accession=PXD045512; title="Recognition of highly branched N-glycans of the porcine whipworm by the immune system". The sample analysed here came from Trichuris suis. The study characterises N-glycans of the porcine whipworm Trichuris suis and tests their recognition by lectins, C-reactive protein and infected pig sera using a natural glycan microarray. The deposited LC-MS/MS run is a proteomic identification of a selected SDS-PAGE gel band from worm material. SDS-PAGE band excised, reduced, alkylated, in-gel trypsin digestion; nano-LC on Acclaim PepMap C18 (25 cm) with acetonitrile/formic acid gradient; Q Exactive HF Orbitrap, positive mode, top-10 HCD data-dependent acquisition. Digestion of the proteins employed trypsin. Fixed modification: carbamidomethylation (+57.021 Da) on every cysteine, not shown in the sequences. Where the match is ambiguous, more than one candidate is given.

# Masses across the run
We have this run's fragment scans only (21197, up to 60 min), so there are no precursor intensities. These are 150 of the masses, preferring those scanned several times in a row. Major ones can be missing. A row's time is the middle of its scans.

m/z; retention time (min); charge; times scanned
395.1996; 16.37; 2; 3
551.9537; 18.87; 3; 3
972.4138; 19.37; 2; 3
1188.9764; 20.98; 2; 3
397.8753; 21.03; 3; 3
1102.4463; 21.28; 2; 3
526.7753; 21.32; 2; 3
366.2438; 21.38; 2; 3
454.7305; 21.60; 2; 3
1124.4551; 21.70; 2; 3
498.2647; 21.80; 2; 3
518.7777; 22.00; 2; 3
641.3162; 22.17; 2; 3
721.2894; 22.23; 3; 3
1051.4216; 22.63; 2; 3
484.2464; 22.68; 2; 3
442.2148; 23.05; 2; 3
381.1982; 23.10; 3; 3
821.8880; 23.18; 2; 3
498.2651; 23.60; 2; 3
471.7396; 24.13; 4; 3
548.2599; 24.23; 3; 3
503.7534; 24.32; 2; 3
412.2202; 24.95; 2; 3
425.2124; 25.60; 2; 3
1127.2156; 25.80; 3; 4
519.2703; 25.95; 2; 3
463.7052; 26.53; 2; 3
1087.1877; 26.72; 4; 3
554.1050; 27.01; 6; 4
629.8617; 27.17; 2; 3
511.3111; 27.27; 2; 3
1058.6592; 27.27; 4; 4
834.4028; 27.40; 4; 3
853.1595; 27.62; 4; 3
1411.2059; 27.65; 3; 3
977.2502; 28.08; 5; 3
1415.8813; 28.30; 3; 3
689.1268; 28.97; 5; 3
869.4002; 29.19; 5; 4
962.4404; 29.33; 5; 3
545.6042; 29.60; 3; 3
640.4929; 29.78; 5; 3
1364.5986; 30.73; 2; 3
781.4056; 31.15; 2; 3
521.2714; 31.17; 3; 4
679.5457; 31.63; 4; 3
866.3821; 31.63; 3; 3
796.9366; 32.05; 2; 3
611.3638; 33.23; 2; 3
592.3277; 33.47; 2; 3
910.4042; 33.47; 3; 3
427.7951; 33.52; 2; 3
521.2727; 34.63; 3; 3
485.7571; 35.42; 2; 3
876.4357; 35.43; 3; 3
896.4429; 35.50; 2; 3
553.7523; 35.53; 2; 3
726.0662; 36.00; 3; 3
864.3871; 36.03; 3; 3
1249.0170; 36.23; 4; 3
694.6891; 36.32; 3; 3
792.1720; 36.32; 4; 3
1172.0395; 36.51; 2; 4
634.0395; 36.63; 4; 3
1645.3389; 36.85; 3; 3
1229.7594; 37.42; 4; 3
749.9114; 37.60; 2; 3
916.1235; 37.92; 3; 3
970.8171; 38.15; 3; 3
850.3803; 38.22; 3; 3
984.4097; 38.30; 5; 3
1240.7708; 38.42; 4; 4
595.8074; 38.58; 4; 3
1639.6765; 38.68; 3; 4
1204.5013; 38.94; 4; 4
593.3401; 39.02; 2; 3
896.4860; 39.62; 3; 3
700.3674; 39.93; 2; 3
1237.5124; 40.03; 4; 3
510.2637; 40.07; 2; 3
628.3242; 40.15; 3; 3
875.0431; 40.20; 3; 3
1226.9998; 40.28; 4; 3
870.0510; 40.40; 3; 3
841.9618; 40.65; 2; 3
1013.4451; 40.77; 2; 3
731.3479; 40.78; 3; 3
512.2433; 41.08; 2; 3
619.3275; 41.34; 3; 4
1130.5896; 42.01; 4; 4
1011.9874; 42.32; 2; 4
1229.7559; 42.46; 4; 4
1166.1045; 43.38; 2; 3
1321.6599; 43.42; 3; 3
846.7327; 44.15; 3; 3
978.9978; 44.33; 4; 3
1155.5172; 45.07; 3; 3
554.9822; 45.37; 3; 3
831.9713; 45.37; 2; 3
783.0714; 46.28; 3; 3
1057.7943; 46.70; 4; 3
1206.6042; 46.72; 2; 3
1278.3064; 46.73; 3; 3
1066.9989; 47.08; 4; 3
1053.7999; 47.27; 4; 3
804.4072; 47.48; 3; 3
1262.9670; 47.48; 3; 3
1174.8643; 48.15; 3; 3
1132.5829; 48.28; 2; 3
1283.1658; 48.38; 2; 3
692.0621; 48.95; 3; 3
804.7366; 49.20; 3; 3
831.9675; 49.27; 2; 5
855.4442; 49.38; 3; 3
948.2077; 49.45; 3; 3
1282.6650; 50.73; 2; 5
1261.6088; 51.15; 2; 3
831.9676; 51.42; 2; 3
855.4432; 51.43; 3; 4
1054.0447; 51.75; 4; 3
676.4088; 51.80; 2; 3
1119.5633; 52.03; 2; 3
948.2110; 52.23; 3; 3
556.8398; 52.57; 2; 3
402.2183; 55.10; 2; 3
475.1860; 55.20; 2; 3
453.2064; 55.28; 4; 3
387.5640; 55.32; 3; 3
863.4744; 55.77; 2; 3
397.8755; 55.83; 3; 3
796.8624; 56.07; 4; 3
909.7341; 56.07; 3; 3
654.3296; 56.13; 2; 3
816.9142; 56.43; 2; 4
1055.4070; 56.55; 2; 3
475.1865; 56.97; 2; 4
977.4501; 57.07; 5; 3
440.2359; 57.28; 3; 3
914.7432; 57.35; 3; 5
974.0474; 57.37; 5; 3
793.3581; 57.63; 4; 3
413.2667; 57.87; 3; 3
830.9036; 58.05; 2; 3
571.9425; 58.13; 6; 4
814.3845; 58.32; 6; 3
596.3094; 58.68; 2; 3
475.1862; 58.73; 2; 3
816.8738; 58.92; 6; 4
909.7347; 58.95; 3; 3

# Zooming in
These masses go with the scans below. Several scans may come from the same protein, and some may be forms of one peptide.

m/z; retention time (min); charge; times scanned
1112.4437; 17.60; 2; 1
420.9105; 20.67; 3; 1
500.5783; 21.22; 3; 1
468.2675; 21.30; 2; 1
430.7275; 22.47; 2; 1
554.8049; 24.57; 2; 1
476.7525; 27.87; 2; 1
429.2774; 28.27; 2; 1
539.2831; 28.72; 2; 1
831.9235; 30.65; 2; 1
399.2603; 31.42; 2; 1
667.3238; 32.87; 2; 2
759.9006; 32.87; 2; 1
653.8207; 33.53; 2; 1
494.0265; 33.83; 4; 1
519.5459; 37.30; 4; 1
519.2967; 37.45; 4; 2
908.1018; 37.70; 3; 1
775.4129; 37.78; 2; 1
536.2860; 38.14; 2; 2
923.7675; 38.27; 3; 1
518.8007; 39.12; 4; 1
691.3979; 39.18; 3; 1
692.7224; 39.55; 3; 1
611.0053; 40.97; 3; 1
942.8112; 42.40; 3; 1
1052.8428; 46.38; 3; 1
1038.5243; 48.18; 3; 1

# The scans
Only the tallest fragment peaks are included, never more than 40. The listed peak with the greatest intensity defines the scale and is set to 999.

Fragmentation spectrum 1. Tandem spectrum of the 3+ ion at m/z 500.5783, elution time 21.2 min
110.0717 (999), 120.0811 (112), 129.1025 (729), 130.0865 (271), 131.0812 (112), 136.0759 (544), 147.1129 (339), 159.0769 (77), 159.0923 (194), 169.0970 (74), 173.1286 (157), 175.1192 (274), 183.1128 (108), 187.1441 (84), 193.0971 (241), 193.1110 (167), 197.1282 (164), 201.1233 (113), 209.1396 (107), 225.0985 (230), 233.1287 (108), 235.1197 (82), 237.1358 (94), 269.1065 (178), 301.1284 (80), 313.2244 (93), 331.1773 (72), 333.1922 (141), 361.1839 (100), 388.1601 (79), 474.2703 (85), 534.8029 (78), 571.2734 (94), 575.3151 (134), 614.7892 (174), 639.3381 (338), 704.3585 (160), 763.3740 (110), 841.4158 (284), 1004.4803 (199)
Assignment: ASISHYHETLGER 0.99
Identified fragments:
imm. H	110.0717
a2	131.0812
imm. Y	136.0759
b2	159.0769
SI-28 internal	173.1286
y1	175.1192
SI-18 internal	183.1128
SI internal	201.1233
SH internal	225.0985
HY internal	301.1284
y3	361.1839
SHY internal	388.1601
y4	474.2703
y9(2+)	571.2734
y5	575.3151
y10(2+)	614.7892
y6	704.3585
y7	841.4158
y8	1004.4803

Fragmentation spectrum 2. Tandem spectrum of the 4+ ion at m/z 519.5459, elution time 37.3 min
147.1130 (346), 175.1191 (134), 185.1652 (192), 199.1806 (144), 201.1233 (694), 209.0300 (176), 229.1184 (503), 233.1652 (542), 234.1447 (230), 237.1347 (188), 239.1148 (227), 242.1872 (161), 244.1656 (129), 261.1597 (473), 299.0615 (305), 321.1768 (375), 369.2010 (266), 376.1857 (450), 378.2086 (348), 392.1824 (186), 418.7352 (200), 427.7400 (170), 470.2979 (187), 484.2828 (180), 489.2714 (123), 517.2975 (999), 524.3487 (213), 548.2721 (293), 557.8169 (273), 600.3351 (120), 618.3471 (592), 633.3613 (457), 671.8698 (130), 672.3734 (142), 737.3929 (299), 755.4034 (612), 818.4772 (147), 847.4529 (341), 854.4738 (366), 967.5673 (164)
Assignment: LKLDYVDLFLVHTPVSSK selected as M+1 0.99
Identified fragments:
y1	147.1130
LD-28 internal	201.1233
LD internal	229.1184
LF-28 internal	233.1652
y2	234.1447
VH internal	237.1347
HT internal	239.1148
b2	242.1872
LF internal	261.1597
y3	321.1768
y7-18(2+)	369.2010
DLF internal	376.1857
y7(2+)	378.2086
LDY internal	392.1824
y8-18(2+)	418.7352
y8(2+)	427.7400
b4	470.2979
y9(2+)	484.2828
DLFL internal	489.2714
y5	517.2975
y10(2+)	557.8169
y6-18	600.3351
y6	618.3471
b5	633.3613
y12(2+)	671.8698
y12(2+) isotope	672.3734
y7-18	737.3929
y7	755.4034
b7	847.4529
y8	854.4738

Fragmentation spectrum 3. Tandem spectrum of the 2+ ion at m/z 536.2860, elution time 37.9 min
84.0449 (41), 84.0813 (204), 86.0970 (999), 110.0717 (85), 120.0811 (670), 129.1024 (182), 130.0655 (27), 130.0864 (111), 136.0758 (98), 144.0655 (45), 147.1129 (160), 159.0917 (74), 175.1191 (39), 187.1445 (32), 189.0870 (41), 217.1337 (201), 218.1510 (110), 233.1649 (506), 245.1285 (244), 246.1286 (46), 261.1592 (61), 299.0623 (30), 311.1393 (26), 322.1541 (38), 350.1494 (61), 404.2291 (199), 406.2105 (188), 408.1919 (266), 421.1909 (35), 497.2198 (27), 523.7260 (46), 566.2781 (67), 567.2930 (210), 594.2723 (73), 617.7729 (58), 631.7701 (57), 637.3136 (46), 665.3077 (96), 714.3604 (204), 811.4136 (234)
Assignment: IFPFYWAK 0.99
Identified fragments:
imm. K-17	84.0813
imm. L/I	86.0970
imm. F	120.0811
y1-18	129.1024
y1-17	130.0864
imm. Y	136.0758
y1	147.1129
imm. W	159.0917
FP-28 internal	217.1337
y2	218.1510
a2	233.1649
FP internal	245.1285
b2	261.1592
FY internal	311.1393
YW-28 internal	322.1541
YW internal	350.1494
y3	404.2291
y6(2+)	406.2105
PFY internal	408.1919
FYW internal	497.2198
y4	567.2930
PFYW internal	594.2723
PFYWA internal	665.3077
y5	714.3604
y6	811.4136

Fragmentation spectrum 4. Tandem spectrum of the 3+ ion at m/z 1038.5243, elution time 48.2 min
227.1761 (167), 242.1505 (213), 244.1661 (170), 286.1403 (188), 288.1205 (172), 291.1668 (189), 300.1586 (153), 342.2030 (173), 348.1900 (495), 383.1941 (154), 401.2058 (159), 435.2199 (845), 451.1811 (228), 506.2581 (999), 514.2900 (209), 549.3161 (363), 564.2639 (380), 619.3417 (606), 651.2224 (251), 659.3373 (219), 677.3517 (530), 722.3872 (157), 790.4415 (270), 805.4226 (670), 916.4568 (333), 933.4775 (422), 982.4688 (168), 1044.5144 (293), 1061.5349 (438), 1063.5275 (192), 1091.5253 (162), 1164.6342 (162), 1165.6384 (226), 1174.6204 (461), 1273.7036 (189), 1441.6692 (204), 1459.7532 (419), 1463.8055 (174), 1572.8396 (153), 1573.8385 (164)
Assignment: LIDTAYIYENEDVIGEVLQQWLASGSGK selected as M+2 0.90; alternatively LIDTAYIYEN(+0.98)EDVIGEVLQQWLASGSGK selected as M+1 0.05
Identified fragments, taking the likeliest candidate:
b2	227.1761
LQ internal	242.1505
GEV internal	286.1403
DTA internal	288.1205
y3	291.1668
IGE internal	300.1586
b3	342.2030
y4	348.1900
IDTA internal	401.2058
y5	435.2199
DTAY internal	451.1811
y6	506.2581
b5	514.2900
y7	619.3417
b6-18	659.3373
b6	677.3517
b7	790.4415
y8	805.4226
y9-17	916.4568
y9	933.4775
y10-17	1044.5144
y10	1061.5349
y11	1174.6204
y12	1273.7036
y14	1459.7532
y15	1572.8396
y15 isotope	1573.8385

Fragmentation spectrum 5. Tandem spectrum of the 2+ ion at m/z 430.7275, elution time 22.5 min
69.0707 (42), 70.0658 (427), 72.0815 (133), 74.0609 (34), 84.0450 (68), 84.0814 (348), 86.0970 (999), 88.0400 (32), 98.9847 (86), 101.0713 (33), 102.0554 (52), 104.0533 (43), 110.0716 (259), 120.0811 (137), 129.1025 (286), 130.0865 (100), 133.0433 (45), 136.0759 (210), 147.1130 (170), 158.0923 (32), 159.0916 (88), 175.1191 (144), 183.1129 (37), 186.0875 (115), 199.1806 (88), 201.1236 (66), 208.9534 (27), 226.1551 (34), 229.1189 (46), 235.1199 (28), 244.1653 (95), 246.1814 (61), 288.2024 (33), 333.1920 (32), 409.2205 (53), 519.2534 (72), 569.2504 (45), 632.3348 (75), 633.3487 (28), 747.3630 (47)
Assignment: IDITNER 0.70; alternatively something else 0.30
Identified fragments:
imm. T	74.0609
imm. E-18	84.0450
imm. L/I	86.0970
imm. D	88.0400
imm. E	102.0554
y1-17	158.0923
y1	175.1191
a2	201.1236
b2	229.1189
y4	519.2534
y5	632.3348
y6	747.3630

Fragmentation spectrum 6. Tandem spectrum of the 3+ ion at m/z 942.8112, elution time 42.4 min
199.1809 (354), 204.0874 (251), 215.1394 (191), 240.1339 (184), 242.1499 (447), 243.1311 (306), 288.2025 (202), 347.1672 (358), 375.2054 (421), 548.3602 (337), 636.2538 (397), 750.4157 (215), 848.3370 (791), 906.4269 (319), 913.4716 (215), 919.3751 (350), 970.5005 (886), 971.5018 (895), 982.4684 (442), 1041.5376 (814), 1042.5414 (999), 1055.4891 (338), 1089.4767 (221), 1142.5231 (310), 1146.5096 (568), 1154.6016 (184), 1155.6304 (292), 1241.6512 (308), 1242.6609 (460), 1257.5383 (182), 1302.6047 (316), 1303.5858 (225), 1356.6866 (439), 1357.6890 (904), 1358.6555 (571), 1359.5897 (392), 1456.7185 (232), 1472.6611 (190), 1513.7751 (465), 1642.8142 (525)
Assignment: LLGGFPEVEHVFVVGVGGLAPDSSDGDR selected as M+1 0.90
Identified fragments:
a2	199.1809
GLA internal	242.1499
y3	347.1672
LGGF internal	375.2054
y6	636.2538
y8	848.3370
y9	919.3751
y11	1089.4767
y12	1146.5096
y14	1302.6047
y27(2+)	1356.6866

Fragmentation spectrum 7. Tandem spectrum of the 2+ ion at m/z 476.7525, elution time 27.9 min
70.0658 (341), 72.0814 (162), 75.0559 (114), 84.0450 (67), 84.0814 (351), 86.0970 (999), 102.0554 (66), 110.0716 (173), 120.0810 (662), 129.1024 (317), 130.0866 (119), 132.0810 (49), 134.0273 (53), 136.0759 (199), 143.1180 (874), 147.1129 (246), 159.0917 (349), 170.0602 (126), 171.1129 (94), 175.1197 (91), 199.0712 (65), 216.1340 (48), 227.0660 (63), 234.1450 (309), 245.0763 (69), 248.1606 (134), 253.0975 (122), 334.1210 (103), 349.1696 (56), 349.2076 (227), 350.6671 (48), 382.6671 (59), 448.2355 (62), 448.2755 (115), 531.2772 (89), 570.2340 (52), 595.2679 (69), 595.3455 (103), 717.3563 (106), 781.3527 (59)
Assignment: EDLFVTTK 0.99
Identified fragments:
imm. V	72.0814
imm. E-18	84.0450
imm. K-17	84.0814
imm. L/I	86.0970
a1	102.0554
imm. F	120.0810
y1-18	129.1024
y1-17	130.0866
y1	147.1129
b2-18	227.0660
b2	245.0763
y2	248.1606
y3	349.2076
y4	448.2755
y5	595.3455

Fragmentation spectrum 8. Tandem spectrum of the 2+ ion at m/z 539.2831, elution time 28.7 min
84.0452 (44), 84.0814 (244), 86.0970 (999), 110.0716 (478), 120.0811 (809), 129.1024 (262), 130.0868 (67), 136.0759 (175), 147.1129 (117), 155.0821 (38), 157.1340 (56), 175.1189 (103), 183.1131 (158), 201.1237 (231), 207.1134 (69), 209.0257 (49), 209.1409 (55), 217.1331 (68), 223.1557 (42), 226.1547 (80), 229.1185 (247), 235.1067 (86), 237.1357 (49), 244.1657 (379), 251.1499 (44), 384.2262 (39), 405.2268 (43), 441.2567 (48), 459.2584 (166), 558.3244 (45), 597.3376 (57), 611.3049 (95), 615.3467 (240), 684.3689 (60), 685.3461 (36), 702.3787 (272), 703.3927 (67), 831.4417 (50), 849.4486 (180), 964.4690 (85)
Assignment: LDFSGVGGTPK 0.99
Identified fragments:
imm. K-17	84.0814
imm. L/I	86.0970
imm. F	120.0811
y1-18	129.1024
y1-17	130.0868
y1	147.1129
a2	201.1237
FS-28 internal	207.1134
y2-18	226.1547
b2	229.1185
FS internal	235.1067
y2	244.1657
y4-18	384.2262
y5	459.2584
y6	558.3244
y7-18	597.3376
y7	615.3467
y8-18	684.3689
y8-17	685.3461
y8	702.3787
y9-18	831.4417
y9	849.4486
y10	964.4690

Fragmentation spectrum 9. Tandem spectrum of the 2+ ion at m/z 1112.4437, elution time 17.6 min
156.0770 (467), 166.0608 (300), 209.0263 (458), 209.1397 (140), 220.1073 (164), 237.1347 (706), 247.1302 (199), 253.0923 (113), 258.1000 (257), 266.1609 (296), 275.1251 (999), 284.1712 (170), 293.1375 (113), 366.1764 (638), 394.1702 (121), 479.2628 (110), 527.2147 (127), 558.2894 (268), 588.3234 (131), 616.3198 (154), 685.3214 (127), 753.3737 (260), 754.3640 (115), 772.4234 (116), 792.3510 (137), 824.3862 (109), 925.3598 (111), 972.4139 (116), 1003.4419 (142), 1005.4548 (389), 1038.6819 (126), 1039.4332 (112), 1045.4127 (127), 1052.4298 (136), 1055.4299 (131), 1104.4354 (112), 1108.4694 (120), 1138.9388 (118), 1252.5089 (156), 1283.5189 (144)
Assignment: unknown

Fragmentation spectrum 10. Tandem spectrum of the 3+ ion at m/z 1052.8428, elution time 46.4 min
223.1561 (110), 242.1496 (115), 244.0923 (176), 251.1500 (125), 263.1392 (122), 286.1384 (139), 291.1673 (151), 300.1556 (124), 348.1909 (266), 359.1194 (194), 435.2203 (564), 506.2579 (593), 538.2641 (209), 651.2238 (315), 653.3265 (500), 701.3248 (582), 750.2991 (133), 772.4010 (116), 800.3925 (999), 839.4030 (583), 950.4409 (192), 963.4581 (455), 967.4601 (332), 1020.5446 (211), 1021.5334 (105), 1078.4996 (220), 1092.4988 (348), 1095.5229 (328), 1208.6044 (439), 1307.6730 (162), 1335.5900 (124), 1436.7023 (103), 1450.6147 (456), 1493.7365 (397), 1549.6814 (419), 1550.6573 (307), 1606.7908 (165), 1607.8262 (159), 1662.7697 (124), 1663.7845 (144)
Assignment: HIDTAYVYENEDVIGEVLQQWFASGSGK selected as M+1 0.99
Identified fragments:
a2	223.1561
LQ internal	242.1496
EN internal	244.0923
b2	251.1500
YV internal	263.1392
GEV internal	286.1384
y3	291.1673
IGE internal	300.1556
y4	348.1909
NED internal	359.1194
y5	435.2203
y6	506.2579
b5	538.2641
y7	653.3265
b6	701.3248
a7	772.4010
b7	800.3925
y8	839.4030
y9-17	950.4409
b8	963.4581
y9	967.4601
y10-17	1078.4996
b9	1092.4988
y10	1095.5229
y11	1208.6044
y12	1307.6730
b11	1335.5900
y13	1436.7023
b12	1450.6147
y14	1493.7365
b13	1549.6814
b14	1662.7697
b14 isotope	1663.7845

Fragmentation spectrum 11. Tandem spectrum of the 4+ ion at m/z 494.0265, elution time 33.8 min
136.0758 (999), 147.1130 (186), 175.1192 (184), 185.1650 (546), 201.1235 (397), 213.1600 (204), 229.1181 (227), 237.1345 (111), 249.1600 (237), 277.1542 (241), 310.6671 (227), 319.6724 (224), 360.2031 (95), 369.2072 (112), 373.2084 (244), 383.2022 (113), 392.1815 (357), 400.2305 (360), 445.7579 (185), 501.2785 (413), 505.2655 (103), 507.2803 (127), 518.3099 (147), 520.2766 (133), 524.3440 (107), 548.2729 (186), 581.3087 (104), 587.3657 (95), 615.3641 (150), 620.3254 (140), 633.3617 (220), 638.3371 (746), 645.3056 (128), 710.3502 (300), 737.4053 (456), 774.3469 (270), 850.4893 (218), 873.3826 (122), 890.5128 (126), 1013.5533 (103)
Assignment: LKLDYVDLYLVHTPQR 0.99
Identified fragments:
imm. Y	136.0758
y1	175.1192
LV-28 internal	185.1650
LD-28 internal	201.1235
LV internal	213.1600
LD internal	229.1181
VH internal	237.1345
LY-28 internal	249.1600
LY internal	277.1542
y5-18(2+)	310.6671
y5(2+)	319.6724
y6-18(2+)	360.2031
y6(2+)	369.2072
y3-17	383.2022
LDY internal	392.1815
y3	400.2305
y4	501.2785
DLYL internal	505.2655
y8(2+)	507.2803
KLDY internal	520.2766
y5-18	620.3254
b5	633.3617
y5	638.3371
y6	737.4053
y7	850.4893
y8	1013.5533

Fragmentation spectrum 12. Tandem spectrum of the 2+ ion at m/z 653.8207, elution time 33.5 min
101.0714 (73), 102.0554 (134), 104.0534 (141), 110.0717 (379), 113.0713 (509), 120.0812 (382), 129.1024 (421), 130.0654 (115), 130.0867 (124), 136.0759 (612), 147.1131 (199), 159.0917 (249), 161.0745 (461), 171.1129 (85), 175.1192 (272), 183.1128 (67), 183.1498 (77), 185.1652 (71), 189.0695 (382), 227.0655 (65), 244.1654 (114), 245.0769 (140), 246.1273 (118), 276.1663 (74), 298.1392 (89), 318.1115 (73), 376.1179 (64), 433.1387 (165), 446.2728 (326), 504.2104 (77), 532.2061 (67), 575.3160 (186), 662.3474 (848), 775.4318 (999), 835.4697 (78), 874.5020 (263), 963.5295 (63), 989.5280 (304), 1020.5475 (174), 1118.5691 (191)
Assignment: GMEDVLSEGLTR 0.99
Identified fragments:
imm. E	102.0554
imm. M	104.0534
a2	161.0745
GL internal	171.1129
y1	175.1192
b2	189.0695
ED-18 internal	227.0655
ED internal	245.0769
y2	276.1663
b3	318.1115
MED internal	376.1179
b4	433.1387
y4	446.2728
a5	504.2104
b5	532.2061
y5	575.3160
y6	662.3474
y7	775.4318
y8	874.5020
y9	989.5280
y10	1118.5691

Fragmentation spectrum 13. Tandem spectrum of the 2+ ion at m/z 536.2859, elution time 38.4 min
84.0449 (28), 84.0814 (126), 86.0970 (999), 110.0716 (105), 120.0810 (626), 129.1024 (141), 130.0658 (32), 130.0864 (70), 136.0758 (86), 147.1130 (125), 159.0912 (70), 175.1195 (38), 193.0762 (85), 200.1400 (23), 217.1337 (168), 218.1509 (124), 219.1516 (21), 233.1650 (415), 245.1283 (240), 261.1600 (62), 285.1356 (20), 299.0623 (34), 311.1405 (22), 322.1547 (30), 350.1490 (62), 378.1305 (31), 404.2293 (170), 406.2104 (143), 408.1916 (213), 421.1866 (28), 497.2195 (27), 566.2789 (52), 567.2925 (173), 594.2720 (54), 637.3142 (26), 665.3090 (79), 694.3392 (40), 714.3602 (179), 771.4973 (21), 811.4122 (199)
The same precursor as scan 3. Recurring here: scan 3's b2, y1, y2, y3, y4, y5, y6 and y6(2+).
Assignment: IFPFYWAK 0.99
Identified fragments:
imm. K-17	84.0814
imm. L/I	86.0970
imm. F	120.0810
y1-18	129.1024
y1-17	130.0864
imm. Y	136.0758
y1	147.1130
imm. W	159.0912
y2-18	200.1400
FP-28 internal	217.1337
y2	218.1509
y2 isotope	219.1516
a2	233.1650
FP internal	245.1283
b2	261.1600
FY internal	311.1405
YW-28 internal	322.1547
YW internal	350.1490
y3	404.2293
y6(2+)	406.2104
PFY internal	408.1916
YWA internal	421.1866
FYW internal	497.2195
y4	567.2925
PFYW internal	594.2720
PFYWA internal	665.3090
y5	714.3602
y6	811.4122

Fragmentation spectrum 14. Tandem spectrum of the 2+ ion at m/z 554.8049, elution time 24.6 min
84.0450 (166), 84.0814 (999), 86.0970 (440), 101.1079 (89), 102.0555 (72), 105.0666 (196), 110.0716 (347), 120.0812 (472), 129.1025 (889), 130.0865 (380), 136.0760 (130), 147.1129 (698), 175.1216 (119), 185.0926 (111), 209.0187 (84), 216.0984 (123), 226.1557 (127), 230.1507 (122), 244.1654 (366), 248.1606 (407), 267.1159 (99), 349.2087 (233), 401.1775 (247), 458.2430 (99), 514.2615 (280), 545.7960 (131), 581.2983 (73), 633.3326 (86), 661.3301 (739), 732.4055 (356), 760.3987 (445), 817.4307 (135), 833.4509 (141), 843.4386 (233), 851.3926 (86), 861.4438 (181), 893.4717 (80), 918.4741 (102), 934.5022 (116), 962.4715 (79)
Against scan 7, this peptide measures about 156.10 Da heavier. The peaks in common include that scan's y1, y2 and y3. Shifted by that mass: scan 7's b2 to 401.1775 (b3 here).
Assignment: REDLFVTTK 0.99
Identified fragments:
imm. E-18	84.0450
imm. K-17	84.0814
imm. L/I	86.0970
imm. K	101.1079
imm. E	102.0555
imm. F	120.0812
y1-18	129.1025
y1-17	130.0865
y1	147.1129
y2-18	230.1507
y2	248.1606
y3	349.2087
b3	401.1775
b4	514.2615
parent-18(2+)	545.7960
a5	633.3326
b5	661.3301
a6	732.4055
b6	760.3987
a7	833.4509
b7-18	843.4386
b7	861.4438

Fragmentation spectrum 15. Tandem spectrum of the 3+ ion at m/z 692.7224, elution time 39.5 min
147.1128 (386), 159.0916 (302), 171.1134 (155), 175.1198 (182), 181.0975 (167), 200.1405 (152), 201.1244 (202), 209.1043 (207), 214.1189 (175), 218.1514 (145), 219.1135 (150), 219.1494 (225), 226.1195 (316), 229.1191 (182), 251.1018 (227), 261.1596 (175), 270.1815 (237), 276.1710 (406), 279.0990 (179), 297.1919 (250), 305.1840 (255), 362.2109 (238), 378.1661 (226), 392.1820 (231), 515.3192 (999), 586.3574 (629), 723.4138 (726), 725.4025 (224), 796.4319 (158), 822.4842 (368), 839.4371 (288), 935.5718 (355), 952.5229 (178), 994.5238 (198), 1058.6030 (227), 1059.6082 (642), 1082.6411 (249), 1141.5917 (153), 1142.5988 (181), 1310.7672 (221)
Assignment: FKLDYVDLFLVHAPLSAK 0.99
Identified fragments:
y1	147.1128
y2-18	200.1405
y2-17	201.1244
HA internal	209.1043
y2	218.1514
LD internal	229.1191
DY-28 internal	251.1018
LF internal	261.1596
b2	276.1710
DY internal	279.0990
y3	305.1840
y7(2+)	362.2109
DYV internal	378.1661
LDY internal	392.1820
y5	515.3192
y6	586.3574
y7	723.4138
y8	822.4842
y9	935.5718
b8	994.5238
y10	1082.6411
b9	1141.5917
b9 isotope	1142.5988

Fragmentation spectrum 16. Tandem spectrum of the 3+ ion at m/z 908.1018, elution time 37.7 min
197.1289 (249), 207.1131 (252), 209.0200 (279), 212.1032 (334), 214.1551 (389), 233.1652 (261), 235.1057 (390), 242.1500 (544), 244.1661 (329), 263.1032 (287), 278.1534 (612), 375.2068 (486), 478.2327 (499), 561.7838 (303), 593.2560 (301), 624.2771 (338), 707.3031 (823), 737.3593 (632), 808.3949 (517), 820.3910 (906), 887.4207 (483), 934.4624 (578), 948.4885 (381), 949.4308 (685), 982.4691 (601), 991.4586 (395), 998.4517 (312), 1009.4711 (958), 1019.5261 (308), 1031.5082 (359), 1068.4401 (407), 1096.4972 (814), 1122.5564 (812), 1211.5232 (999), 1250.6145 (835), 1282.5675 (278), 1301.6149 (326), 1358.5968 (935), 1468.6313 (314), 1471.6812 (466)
Assignment: STNPSHIASNLQLFDFELNDAEMK selected as M+1 0.99
Identified fragments:
NP internal	212.1032
LQ-28 internal	214.1551
FD-28 internal	235.1057
LQ internal	242.1500
FD internal	263.1032
y2	278.1534
y4	478.2327
b11(2+)	561.7838
y5	593.2560
b6	624.2771
y6	707.3031
b7	737.3593
b8	808.3949
y7	820.3910
y8	949.4308
b10-18	991.4586
b10	1009.4711
y9	1096.4972
b11	1122.5564
y10	1211.5232
b12	1250.6145
y11	1358.5968
y12	1471.6812

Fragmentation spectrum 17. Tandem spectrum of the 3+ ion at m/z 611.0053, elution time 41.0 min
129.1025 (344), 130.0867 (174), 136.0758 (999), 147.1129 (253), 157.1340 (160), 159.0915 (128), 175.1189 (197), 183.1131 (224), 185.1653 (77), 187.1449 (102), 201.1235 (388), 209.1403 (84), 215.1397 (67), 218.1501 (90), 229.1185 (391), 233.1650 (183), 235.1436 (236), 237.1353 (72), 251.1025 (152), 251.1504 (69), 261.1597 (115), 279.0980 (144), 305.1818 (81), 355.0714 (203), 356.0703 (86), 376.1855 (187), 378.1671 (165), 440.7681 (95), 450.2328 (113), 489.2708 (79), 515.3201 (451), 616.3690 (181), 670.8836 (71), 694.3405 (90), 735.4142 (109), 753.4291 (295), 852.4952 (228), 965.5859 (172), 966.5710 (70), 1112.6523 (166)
Assignment: LDYVDLFLVHTPLSAK 0.99
Identified fragments:
y1-18	129.1025
y1-17	130.0867
imm. Y	136.0758
y1	147.1129
a2	201.1235
VH-28 internal	209.1403
y2	218.1501
b2	229.1185
LF-28 internal	233.1650
VH internal	237.1353
DY-28 internal	251.1025
LF internal	261.1597
DY internal	279.0980
y3	305.1818
DLF internal	376.1855
DYV internal	378.1671
DLFL internal	489.2708
y5	515.3201
y6	616.3690
y12(2+)	670.8836
y7-18	735.4142
y7	753.4291
y8	852.4952
y9	965.5859
y10	1112.6523

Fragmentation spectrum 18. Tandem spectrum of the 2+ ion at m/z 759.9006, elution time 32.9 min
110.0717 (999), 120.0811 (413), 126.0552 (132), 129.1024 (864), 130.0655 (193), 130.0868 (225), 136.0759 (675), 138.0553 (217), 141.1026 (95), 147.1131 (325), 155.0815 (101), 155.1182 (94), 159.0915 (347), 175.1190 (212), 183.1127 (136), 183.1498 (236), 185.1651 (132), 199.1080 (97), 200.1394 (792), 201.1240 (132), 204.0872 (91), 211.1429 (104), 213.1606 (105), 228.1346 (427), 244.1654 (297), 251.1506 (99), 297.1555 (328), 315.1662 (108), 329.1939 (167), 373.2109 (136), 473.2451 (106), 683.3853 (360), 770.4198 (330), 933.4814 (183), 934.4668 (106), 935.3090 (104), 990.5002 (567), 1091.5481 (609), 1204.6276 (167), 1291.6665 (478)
Assignment: NISLTGYSPLGSPGR 0.99
Identified fragments:
imm. Y	136.0759
PG internal	155.0815
y1	175.1190
IS-18 internal	183.1127
PL-28 internal	183.1498
a2	200.1394
IS internal	201.1240
PL internal	211.1429
b2	228.1346
b3-18	297.1555
b3	315.1662
y3	329.1939
y5	473.2451
y7	683.3853
y8	770.4198
y10	990.5002
y11	1091.5481
y12	1204.6276
y13	1291.6665

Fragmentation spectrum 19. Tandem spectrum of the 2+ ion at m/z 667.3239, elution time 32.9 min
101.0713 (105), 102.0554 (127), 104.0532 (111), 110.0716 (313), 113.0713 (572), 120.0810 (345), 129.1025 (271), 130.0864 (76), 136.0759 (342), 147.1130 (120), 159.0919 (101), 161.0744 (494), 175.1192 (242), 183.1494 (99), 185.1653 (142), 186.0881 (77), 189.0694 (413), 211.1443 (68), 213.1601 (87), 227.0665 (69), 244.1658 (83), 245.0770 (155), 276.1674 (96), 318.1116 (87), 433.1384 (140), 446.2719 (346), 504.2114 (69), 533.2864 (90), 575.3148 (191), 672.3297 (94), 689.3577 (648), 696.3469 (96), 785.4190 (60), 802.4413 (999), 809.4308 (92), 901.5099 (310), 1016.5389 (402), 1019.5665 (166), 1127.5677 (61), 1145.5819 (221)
Assignment: GMEDVLNEGLTR 0.99
Identified fragments:
imm. E	102.0554
imm. M	104.0532
a2	161.0744
y1	175.1192
VL-28 internal	185.1653
b2	189.0694
VL internal	213.1601
ED-18 internal	227.0665
ED internal	245.0770
y2	276.1674
b3	318.1116
b4	433.1384
y4	446.2719
y5	575.3148
y6-17	672.3297
y6	689.3577
y7-17	785.4190
y7	802.4413
y8	901.5099
y9	1016.5389
y10-18	1127.5677
y10	1145.5819
Likely interfering peptide: EGQPLLYPNFR (2+), giving y4 533.2864, y5 696.3469, y6 809.4308, y8 1019.5665

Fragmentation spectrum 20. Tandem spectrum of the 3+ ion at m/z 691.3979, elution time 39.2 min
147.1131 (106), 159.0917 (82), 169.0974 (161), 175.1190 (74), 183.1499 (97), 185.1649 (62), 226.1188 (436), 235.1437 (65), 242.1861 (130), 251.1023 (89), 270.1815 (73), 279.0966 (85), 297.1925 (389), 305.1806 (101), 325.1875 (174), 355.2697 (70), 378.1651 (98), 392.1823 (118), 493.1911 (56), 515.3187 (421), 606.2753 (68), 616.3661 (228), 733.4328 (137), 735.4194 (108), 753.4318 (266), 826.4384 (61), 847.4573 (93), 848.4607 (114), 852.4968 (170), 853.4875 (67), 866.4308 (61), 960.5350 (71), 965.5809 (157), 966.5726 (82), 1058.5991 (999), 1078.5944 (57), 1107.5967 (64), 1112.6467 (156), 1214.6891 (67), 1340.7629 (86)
Relative to scan 17, the neutral mass is about 241.18 Da heavier. The peaks in common include that scan's y1, y3, y5, y6, y7, y8, y9 and y10.
Assignment: LKLDYVDLFLVHTPLSAK 0.99
Identified fragments:
y1	147.1131
b2	242.1861
y3	305.1806
b3	355.2697
DYV internal	378.1651
LDY internal	392.1823
DYVD internal	493.1911
y5	515.3187
y6	616.3661
y7-18	735.4194
y7	753.4318
b7	847.4573
y8	852.4968
b8	960.5350
y9	965.5809
b9	1107.5967
y10	1112.6467
y12	1340.7629

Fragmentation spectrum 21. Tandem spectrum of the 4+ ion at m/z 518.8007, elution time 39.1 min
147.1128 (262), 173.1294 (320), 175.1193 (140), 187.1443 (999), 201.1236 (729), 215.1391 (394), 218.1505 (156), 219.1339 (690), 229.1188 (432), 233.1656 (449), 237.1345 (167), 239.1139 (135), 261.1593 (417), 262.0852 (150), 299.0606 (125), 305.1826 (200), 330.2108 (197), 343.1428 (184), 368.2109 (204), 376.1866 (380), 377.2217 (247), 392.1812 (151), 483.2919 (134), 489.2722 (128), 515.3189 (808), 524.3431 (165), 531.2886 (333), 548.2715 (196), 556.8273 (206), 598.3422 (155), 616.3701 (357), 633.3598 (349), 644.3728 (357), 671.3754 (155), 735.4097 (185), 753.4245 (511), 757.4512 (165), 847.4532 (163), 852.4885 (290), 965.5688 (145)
Same neutral mass as scan 20, in a different charge state and at about the same time. The peaks in common include that scan's b7, y1, y3, y5, y6, y7, y8 and y9.
Assignment: LKLDYVDLFLVHTPLSAK 0.99
Identified fragments:
y1	147.1128
y2-17	201.1236
y2	218.1505
LD internal	229.1188
LF-28 internal	233.1656
VH internal	237.1345
HT internal	239.1139
LF internal	261.1593
y3	305.1826
y7-18(2+)	368.2109
DLF internal	376.1866
y7(2+)	377.2217
LDY internal	392.1812
y9(2+)	483.2919
DLFL internal	489.2722
y5	515.3189
y10(2+)	556.8273
y6	616.3701
b5	633.3598
y7-18	735.4097
y7	753.4245
b7	847.4532
y8	852.4885
y9	965.5688

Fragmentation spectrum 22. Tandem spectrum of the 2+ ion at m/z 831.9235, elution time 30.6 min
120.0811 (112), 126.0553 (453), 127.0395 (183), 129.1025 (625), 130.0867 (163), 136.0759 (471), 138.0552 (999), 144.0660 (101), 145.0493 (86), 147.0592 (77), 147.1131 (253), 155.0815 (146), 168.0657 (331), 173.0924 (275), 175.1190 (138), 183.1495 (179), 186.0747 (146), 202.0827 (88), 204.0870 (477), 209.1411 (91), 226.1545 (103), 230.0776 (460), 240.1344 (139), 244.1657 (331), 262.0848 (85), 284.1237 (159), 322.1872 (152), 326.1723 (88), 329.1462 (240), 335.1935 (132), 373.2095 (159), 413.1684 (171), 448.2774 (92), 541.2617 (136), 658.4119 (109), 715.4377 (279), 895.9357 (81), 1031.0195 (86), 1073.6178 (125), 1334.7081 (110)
Assignment: no reliable match

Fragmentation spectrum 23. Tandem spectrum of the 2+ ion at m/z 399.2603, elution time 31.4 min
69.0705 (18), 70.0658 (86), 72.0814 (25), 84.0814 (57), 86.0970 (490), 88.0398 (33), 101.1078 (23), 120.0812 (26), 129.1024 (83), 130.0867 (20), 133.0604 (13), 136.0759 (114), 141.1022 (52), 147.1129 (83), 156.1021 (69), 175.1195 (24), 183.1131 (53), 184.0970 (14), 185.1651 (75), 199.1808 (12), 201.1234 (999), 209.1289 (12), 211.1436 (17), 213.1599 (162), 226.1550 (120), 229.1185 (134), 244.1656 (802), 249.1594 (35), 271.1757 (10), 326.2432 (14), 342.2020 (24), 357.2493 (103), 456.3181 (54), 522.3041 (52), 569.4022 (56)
Assignment: DIIVIPK 0.98
Identified fragments:
imm. P	70.0658
imm. V	72.0814
imm. K-17	84.0814
imm. L/I	86.0970
a1	88.0398
imm. K	101.1078
y1-18	129.1024
y1-17	130.0867
y1	147.1129
IV-28 internal	185.1651
a2	201.1234
IP internal	211.1436
IV internal	213.1599
y2-18	226.1550
b2	229.1185
y2	244.1656
IIV internal	326.2432
b3	342.2020
y3	357.2493
y4	456.3181
y5	569.4022

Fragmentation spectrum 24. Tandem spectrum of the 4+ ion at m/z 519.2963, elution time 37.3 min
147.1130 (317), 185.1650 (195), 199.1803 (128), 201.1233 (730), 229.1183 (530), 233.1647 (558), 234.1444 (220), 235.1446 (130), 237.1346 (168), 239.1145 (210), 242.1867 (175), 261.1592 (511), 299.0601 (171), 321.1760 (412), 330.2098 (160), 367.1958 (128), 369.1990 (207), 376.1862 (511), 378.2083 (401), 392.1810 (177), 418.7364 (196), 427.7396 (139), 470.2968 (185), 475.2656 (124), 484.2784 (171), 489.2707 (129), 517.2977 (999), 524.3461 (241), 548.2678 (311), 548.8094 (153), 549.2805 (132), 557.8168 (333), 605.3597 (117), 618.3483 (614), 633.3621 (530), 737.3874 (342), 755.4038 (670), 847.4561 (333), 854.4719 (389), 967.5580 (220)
Assignment: LKLDYVDLFLVHTPVSSK 0.99
Identified fragments:
y1	147.1130
LD-28 internal	201.1233
LD internal	229.1183
LF-28 internal	233.1647
y2	234.1444
VH internal	237.1346
HT internal	239.1145
b2	242.1867
LF internal	261.1592
y3	321.1760
y7-18(2+)	369.1990
DLF internal	376.1862
y7(2+)	378.2083
LDY internal	392.1810
y8-18(2+)	418.7364
y8(2+)	427.7396
b4	470.2968
y9(2+)	484.2784
DLFL internal	489.2707
y5	517.2977
y10-18(2+)	548.8094
y10(2+)	557.8168
y6	618.3483
b5	633.3621
y7-18	737.3874
y7	755.4038
b7	847.4561
y8	854.4719
y9	967.5580

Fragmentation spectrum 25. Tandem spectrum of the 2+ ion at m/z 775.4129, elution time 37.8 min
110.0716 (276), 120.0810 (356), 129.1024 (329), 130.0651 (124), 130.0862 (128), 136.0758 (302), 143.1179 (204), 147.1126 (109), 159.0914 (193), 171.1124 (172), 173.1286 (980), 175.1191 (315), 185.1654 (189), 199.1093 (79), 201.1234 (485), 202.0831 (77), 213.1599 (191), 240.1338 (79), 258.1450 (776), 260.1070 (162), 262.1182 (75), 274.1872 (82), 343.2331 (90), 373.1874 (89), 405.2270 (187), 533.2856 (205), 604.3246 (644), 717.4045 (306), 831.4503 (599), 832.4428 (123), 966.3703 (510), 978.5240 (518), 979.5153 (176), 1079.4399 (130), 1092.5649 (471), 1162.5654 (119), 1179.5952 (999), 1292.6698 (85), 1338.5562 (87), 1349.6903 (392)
Assignment: SIGLSNFNIAQMVR 0.99
Identified fragments:
imm. F	120.0810
IG-28 internal	143.1179
IG internal	171.1124
a2	173.1286
y1	175.1191
b2	201.1234
SN internal	202.0831
b3-18	240.1338
b3	258.1450
QM internal	260.1070
NF internal	262.1182
y2	274.1872
y3	405.2270
y4	533.2856
y5	604.3246
y6	717.4045
y7	831.4503
y8	978.5240
y9	1092.5649
y10-17	1162.5654
y10	1179.5952
y11	1292.6698
y12	1349.6903

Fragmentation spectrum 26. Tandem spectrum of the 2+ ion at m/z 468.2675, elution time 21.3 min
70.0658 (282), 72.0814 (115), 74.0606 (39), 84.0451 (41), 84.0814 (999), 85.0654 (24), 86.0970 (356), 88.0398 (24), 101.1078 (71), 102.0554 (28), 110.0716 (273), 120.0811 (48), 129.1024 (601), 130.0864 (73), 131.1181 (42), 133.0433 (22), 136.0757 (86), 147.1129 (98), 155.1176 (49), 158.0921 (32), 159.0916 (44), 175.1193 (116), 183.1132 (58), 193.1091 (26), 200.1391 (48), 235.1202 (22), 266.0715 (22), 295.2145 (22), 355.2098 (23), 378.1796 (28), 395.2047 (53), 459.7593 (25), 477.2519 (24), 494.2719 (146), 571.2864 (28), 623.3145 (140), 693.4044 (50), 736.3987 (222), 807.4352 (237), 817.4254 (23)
Assignment: KALEVGYR 0.99
Identified fragments:
imm. V	72.0814
imm. E-18	84.0451
imm. K-17	84.0814
imm. L/I	86.0970
a1	101.1078
imm. E	102.0554
imm. Y	136.0757
y1-17	158.0921
y1	175.1193
b2-17	183.1132
b2	200.1391
b3-18	295.2145
y3-17	378.1796
y3	395.2047
parent-17(2+)	459.7593
y4	494.2719
y5	623.3145
y6	736.3987
y7	807.4352

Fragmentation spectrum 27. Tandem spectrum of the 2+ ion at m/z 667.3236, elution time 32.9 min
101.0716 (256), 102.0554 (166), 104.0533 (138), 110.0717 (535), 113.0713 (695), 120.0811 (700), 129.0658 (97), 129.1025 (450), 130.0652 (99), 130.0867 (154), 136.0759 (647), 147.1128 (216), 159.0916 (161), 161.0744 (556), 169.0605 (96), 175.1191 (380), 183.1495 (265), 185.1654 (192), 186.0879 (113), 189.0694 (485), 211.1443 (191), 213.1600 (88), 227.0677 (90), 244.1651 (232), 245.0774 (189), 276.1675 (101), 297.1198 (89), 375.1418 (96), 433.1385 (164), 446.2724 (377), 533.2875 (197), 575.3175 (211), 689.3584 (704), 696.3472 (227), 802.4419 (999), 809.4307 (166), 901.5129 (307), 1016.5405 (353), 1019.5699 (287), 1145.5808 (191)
Same precursor as scan 19 and at about the same time. Recurring here: scan 19's y2, y4, y5, y6, y7, y8, y9 and y10.
Assignment: GMEDVLNEGLTR 0.99
Identified fragments:
imm. E	102.0554
imm. M	104.0533
a2	161.0744
y1	175.1191
VL-28 internal	185.1654
b2	189.0694
VL internal	213.1600
ED-18 internal	227.0677
ED internal	245.0774
y2	276.1675
b4	433.1385
y4	446.2724
y5	575.3175
y6	689.3584
y7	802.4419
y8	901.5129
y9	1016.5405
y10	1145.5808
Likely interfering peptide: EGQPLLYPNFR (2+), giving y4 533.2875, y5 696.3472, y6 809.4307, y8 1019.5699

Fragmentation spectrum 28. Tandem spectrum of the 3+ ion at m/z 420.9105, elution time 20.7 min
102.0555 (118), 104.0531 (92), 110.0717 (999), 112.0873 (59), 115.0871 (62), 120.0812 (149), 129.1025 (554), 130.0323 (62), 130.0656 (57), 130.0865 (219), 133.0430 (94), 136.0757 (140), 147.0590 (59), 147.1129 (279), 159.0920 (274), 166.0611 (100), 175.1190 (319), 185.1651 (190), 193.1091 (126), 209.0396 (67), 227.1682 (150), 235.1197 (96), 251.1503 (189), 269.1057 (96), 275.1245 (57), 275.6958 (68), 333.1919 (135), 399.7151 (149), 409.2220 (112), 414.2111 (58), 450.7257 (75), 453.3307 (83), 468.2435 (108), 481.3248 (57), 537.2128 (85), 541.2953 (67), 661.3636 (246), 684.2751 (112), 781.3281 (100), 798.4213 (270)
Assignment: IVLHHGSQTLR 0.90
Identified fragments:
imm. H	110.0717
imm. R-17	112.0873
y1	175.1190
a2	185.1651
y7(2+)	399.7151
y8(2+)	468.2435
y6	661.3636
y7	798.4213

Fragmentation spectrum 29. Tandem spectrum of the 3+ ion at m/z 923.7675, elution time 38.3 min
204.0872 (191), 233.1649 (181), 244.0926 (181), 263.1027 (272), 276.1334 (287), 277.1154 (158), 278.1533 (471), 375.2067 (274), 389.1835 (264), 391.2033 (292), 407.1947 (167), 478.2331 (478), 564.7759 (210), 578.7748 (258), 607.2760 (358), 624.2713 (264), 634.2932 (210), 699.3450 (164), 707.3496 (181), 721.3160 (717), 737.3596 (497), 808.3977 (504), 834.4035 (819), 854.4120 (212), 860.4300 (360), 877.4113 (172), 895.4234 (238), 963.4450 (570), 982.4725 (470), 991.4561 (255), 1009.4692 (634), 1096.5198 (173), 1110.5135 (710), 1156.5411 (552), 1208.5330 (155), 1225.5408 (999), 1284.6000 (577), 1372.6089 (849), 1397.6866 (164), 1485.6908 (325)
Assignment: STNPSHIASNFQLFDFELNEAEMK 0.99
Identified fragments:
NE internal	244.0926
FD internal	263.1027
FQ internal	276.1334
y2	278.1533
y3-18	389.1835
y3	407.1947
y4	478.2331
b11(2+)	578.7748
y5	607.2760
b6	624.2713
b12-17(2+)	634.2932
b13(2+)	699.3450
y6	721.3160
b7	737.3596
b8	808.3977
y7	834.4035
b9-18	877.4113
b9	895.4234
y8	963.4450
b10-18	991.4561
b10	1009.4692
y9	1110.5135
b11	1156.5411
y10	1225.5408
b12	1284.6000
y11	1372.6089
b13	1397.6866
y12	1485.6908

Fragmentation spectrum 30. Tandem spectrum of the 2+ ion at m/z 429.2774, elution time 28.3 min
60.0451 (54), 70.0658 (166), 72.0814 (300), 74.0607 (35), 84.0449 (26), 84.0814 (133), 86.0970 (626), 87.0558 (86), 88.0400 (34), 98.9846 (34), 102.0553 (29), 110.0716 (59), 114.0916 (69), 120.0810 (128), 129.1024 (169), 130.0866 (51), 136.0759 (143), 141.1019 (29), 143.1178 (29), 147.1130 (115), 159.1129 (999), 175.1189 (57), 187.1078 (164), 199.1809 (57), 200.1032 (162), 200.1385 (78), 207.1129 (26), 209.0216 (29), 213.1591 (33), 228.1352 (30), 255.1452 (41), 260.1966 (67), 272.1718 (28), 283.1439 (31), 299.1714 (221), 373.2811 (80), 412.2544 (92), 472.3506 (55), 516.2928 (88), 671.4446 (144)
Assignment: SVAQVLLK 0.99
Identified fragments:
a1	60.0451
imm. V	72.0814
imm. Q-17	84.0449
imm. K-17	84.0814
imm. L/I	86.0970
y1-18	129.1024
y1-17	130.0866
y1	147.1130
a2	159.1129
b2	187.1078
AQ internal	200.1032
QV-28 internal	200.1385
VL internal	213.1591
QV internal	228.1352
y2	260.1966
VAQ internal	299.1714
y3	373.2811
AQVL internal	412.2544
y4	472.3506
y6	671.4446

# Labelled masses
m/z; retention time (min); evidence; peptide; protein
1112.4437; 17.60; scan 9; unknown; -
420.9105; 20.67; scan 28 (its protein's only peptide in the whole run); IVLHHGSQTLR; Winged helix-turn-helix domain-containing protein (A0A085NIY1) (rests on one peptide)
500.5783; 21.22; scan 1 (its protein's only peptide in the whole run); ASISHYHETLGER; Transmembrane 9 superfamily member (A0A085NC84) (rests on one peptide)
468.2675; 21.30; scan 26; KALEVGYR; NADP-dependent oxidoreductase domain-containing protein (A0A085MKH0)
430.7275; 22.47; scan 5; IDITNER (uncertain); CS domain-containing protein (A0A085ME60), if the peptide is right
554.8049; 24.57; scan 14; REDLFVTTK; NADP-dependent oxidoreductase domain-containing protein (A0A085MKH0)
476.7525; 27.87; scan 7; EDLFVTTK; NADP-dependent oxidoreductase domain-containing protein (A0A085MKH0)
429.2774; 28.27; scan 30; SVAQVLLK; NADP-dependent oxidoreductase domain-containing protein (A0A085MKH0)
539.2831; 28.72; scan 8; LDFSGVGGTPK; CS domain-containing protein (A0A085ME60)
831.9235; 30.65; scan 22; unknown; -
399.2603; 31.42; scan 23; DIIVIPK; NADP-dependent oxidoreductase domain-containing protein (A0A085MKH0)
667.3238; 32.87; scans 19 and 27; GMEDVLNEGLTR; NADP-dependent oxidoreductase domain-containing protein (A0A085MKH0)
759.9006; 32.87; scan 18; NISLTGYSPLGSPGR; NADP-dependent oxidoreductase domain-containing protein (A0A085MKH0)
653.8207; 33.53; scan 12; GMEDVLSEGLTR; NADP-dependent oxidoreductase domain-containing protein (A0A085MKH0)
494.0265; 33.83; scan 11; LKLDYVDLYLVHTPQR; NADP-dependent oxidoreductase domain-containing protein (A0A085MKH0)
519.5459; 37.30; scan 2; LKLDYVDLFLVHTPVSSK selected as M+1; NADP-dependent oxidoreductase domain-containing protein (A0A085MKH0)
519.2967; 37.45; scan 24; LKLDYVDLFLVHTPVSSK; NADP-dependent oxidoreductase domain-containing protein (A0A085MKH0)
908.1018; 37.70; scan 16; STNPSHIASNLQLFDFELNDAEMK selected as M+1; NADP-dependent oxidoreductase domain-containing protein (A0A085MKH0)
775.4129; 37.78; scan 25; SIGLSNFNIAQMVR; NADP-dependent oxidoreductase domain-containing protein (A0A085MKH0)
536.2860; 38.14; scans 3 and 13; IFPFYWAK; NADP-dependent oxidoreductase domain-containing protein (A0A085MKH0)
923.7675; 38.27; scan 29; STNPSHIASNFQLFDFELNEAEMK; NADP-dependent oxidoreductase domain-containing protein (A0A085MKH0)
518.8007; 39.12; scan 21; LKLDYVDLFLVHTPLSAK; NADP-dependent oxidoreductase domain-containing protein (A0A085MKH0)
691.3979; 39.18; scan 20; LKLDYVDLFLVHTPLSAK; NADP-dependent oxidoreductase domain-containing protein (A0A085MKH0)
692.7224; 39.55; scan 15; FKLDYVDLFLVHAPLSAK; NADP-dependent oxidoreductase domain-containing protein (A0A085MKH0)
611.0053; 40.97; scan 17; LDYVDLFLVHTPLSAK; NADP-dependent oxidoreductase domain-containing protein (A0A085MKH0)
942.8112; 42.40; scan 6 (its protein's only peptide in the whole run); LLGGFPEVEHVFVVGVGGLAPDSSDGDR selected as M+1; Winged helix-turn-helix domain-containing protein (A0A085NIY1) (rests on one peptide)
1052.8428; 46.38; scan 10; HIDTAYVYENEDVIGEVLQQWFASGSGK selected as M+1; NADP-dependent oxidoreductase domain-containing protein (A0A085MKH0)
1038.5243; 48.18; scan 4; LIDTAYIYENEDVIGEVLQQWLASGSGK selected as M+2; NADP-dependent oxidoreductase domain-containing protein (A0A085MKH0)

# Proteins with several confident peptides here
- Scans 2, 3, 4, 7, 10, 11, 12, 13, 14, 15, 16, 17, 18, 19, 20, 21, 23, 24, 25, 26, 27, 29 and 30: 19 peptides of NADP-dependent oxidoreductase domain-containing protein (M513_01386, A0A085MKH0). These scans cover residues 633-677, 699-716, 743-768, 842-872, 937-964, 995-1012, 1039-1050, 1117-1140, 1151-1158, 1307-1324, 1409-1423, 1472-1479 and 1641-1656 of its 1833 residues.
- Scans 6 and 28: 2 peptides of Winged helix-turn-helix domain-containing protein (M514_18299, A0A085NIY1). These scans cover residues 107-117 and 363-390 of its 594 residues.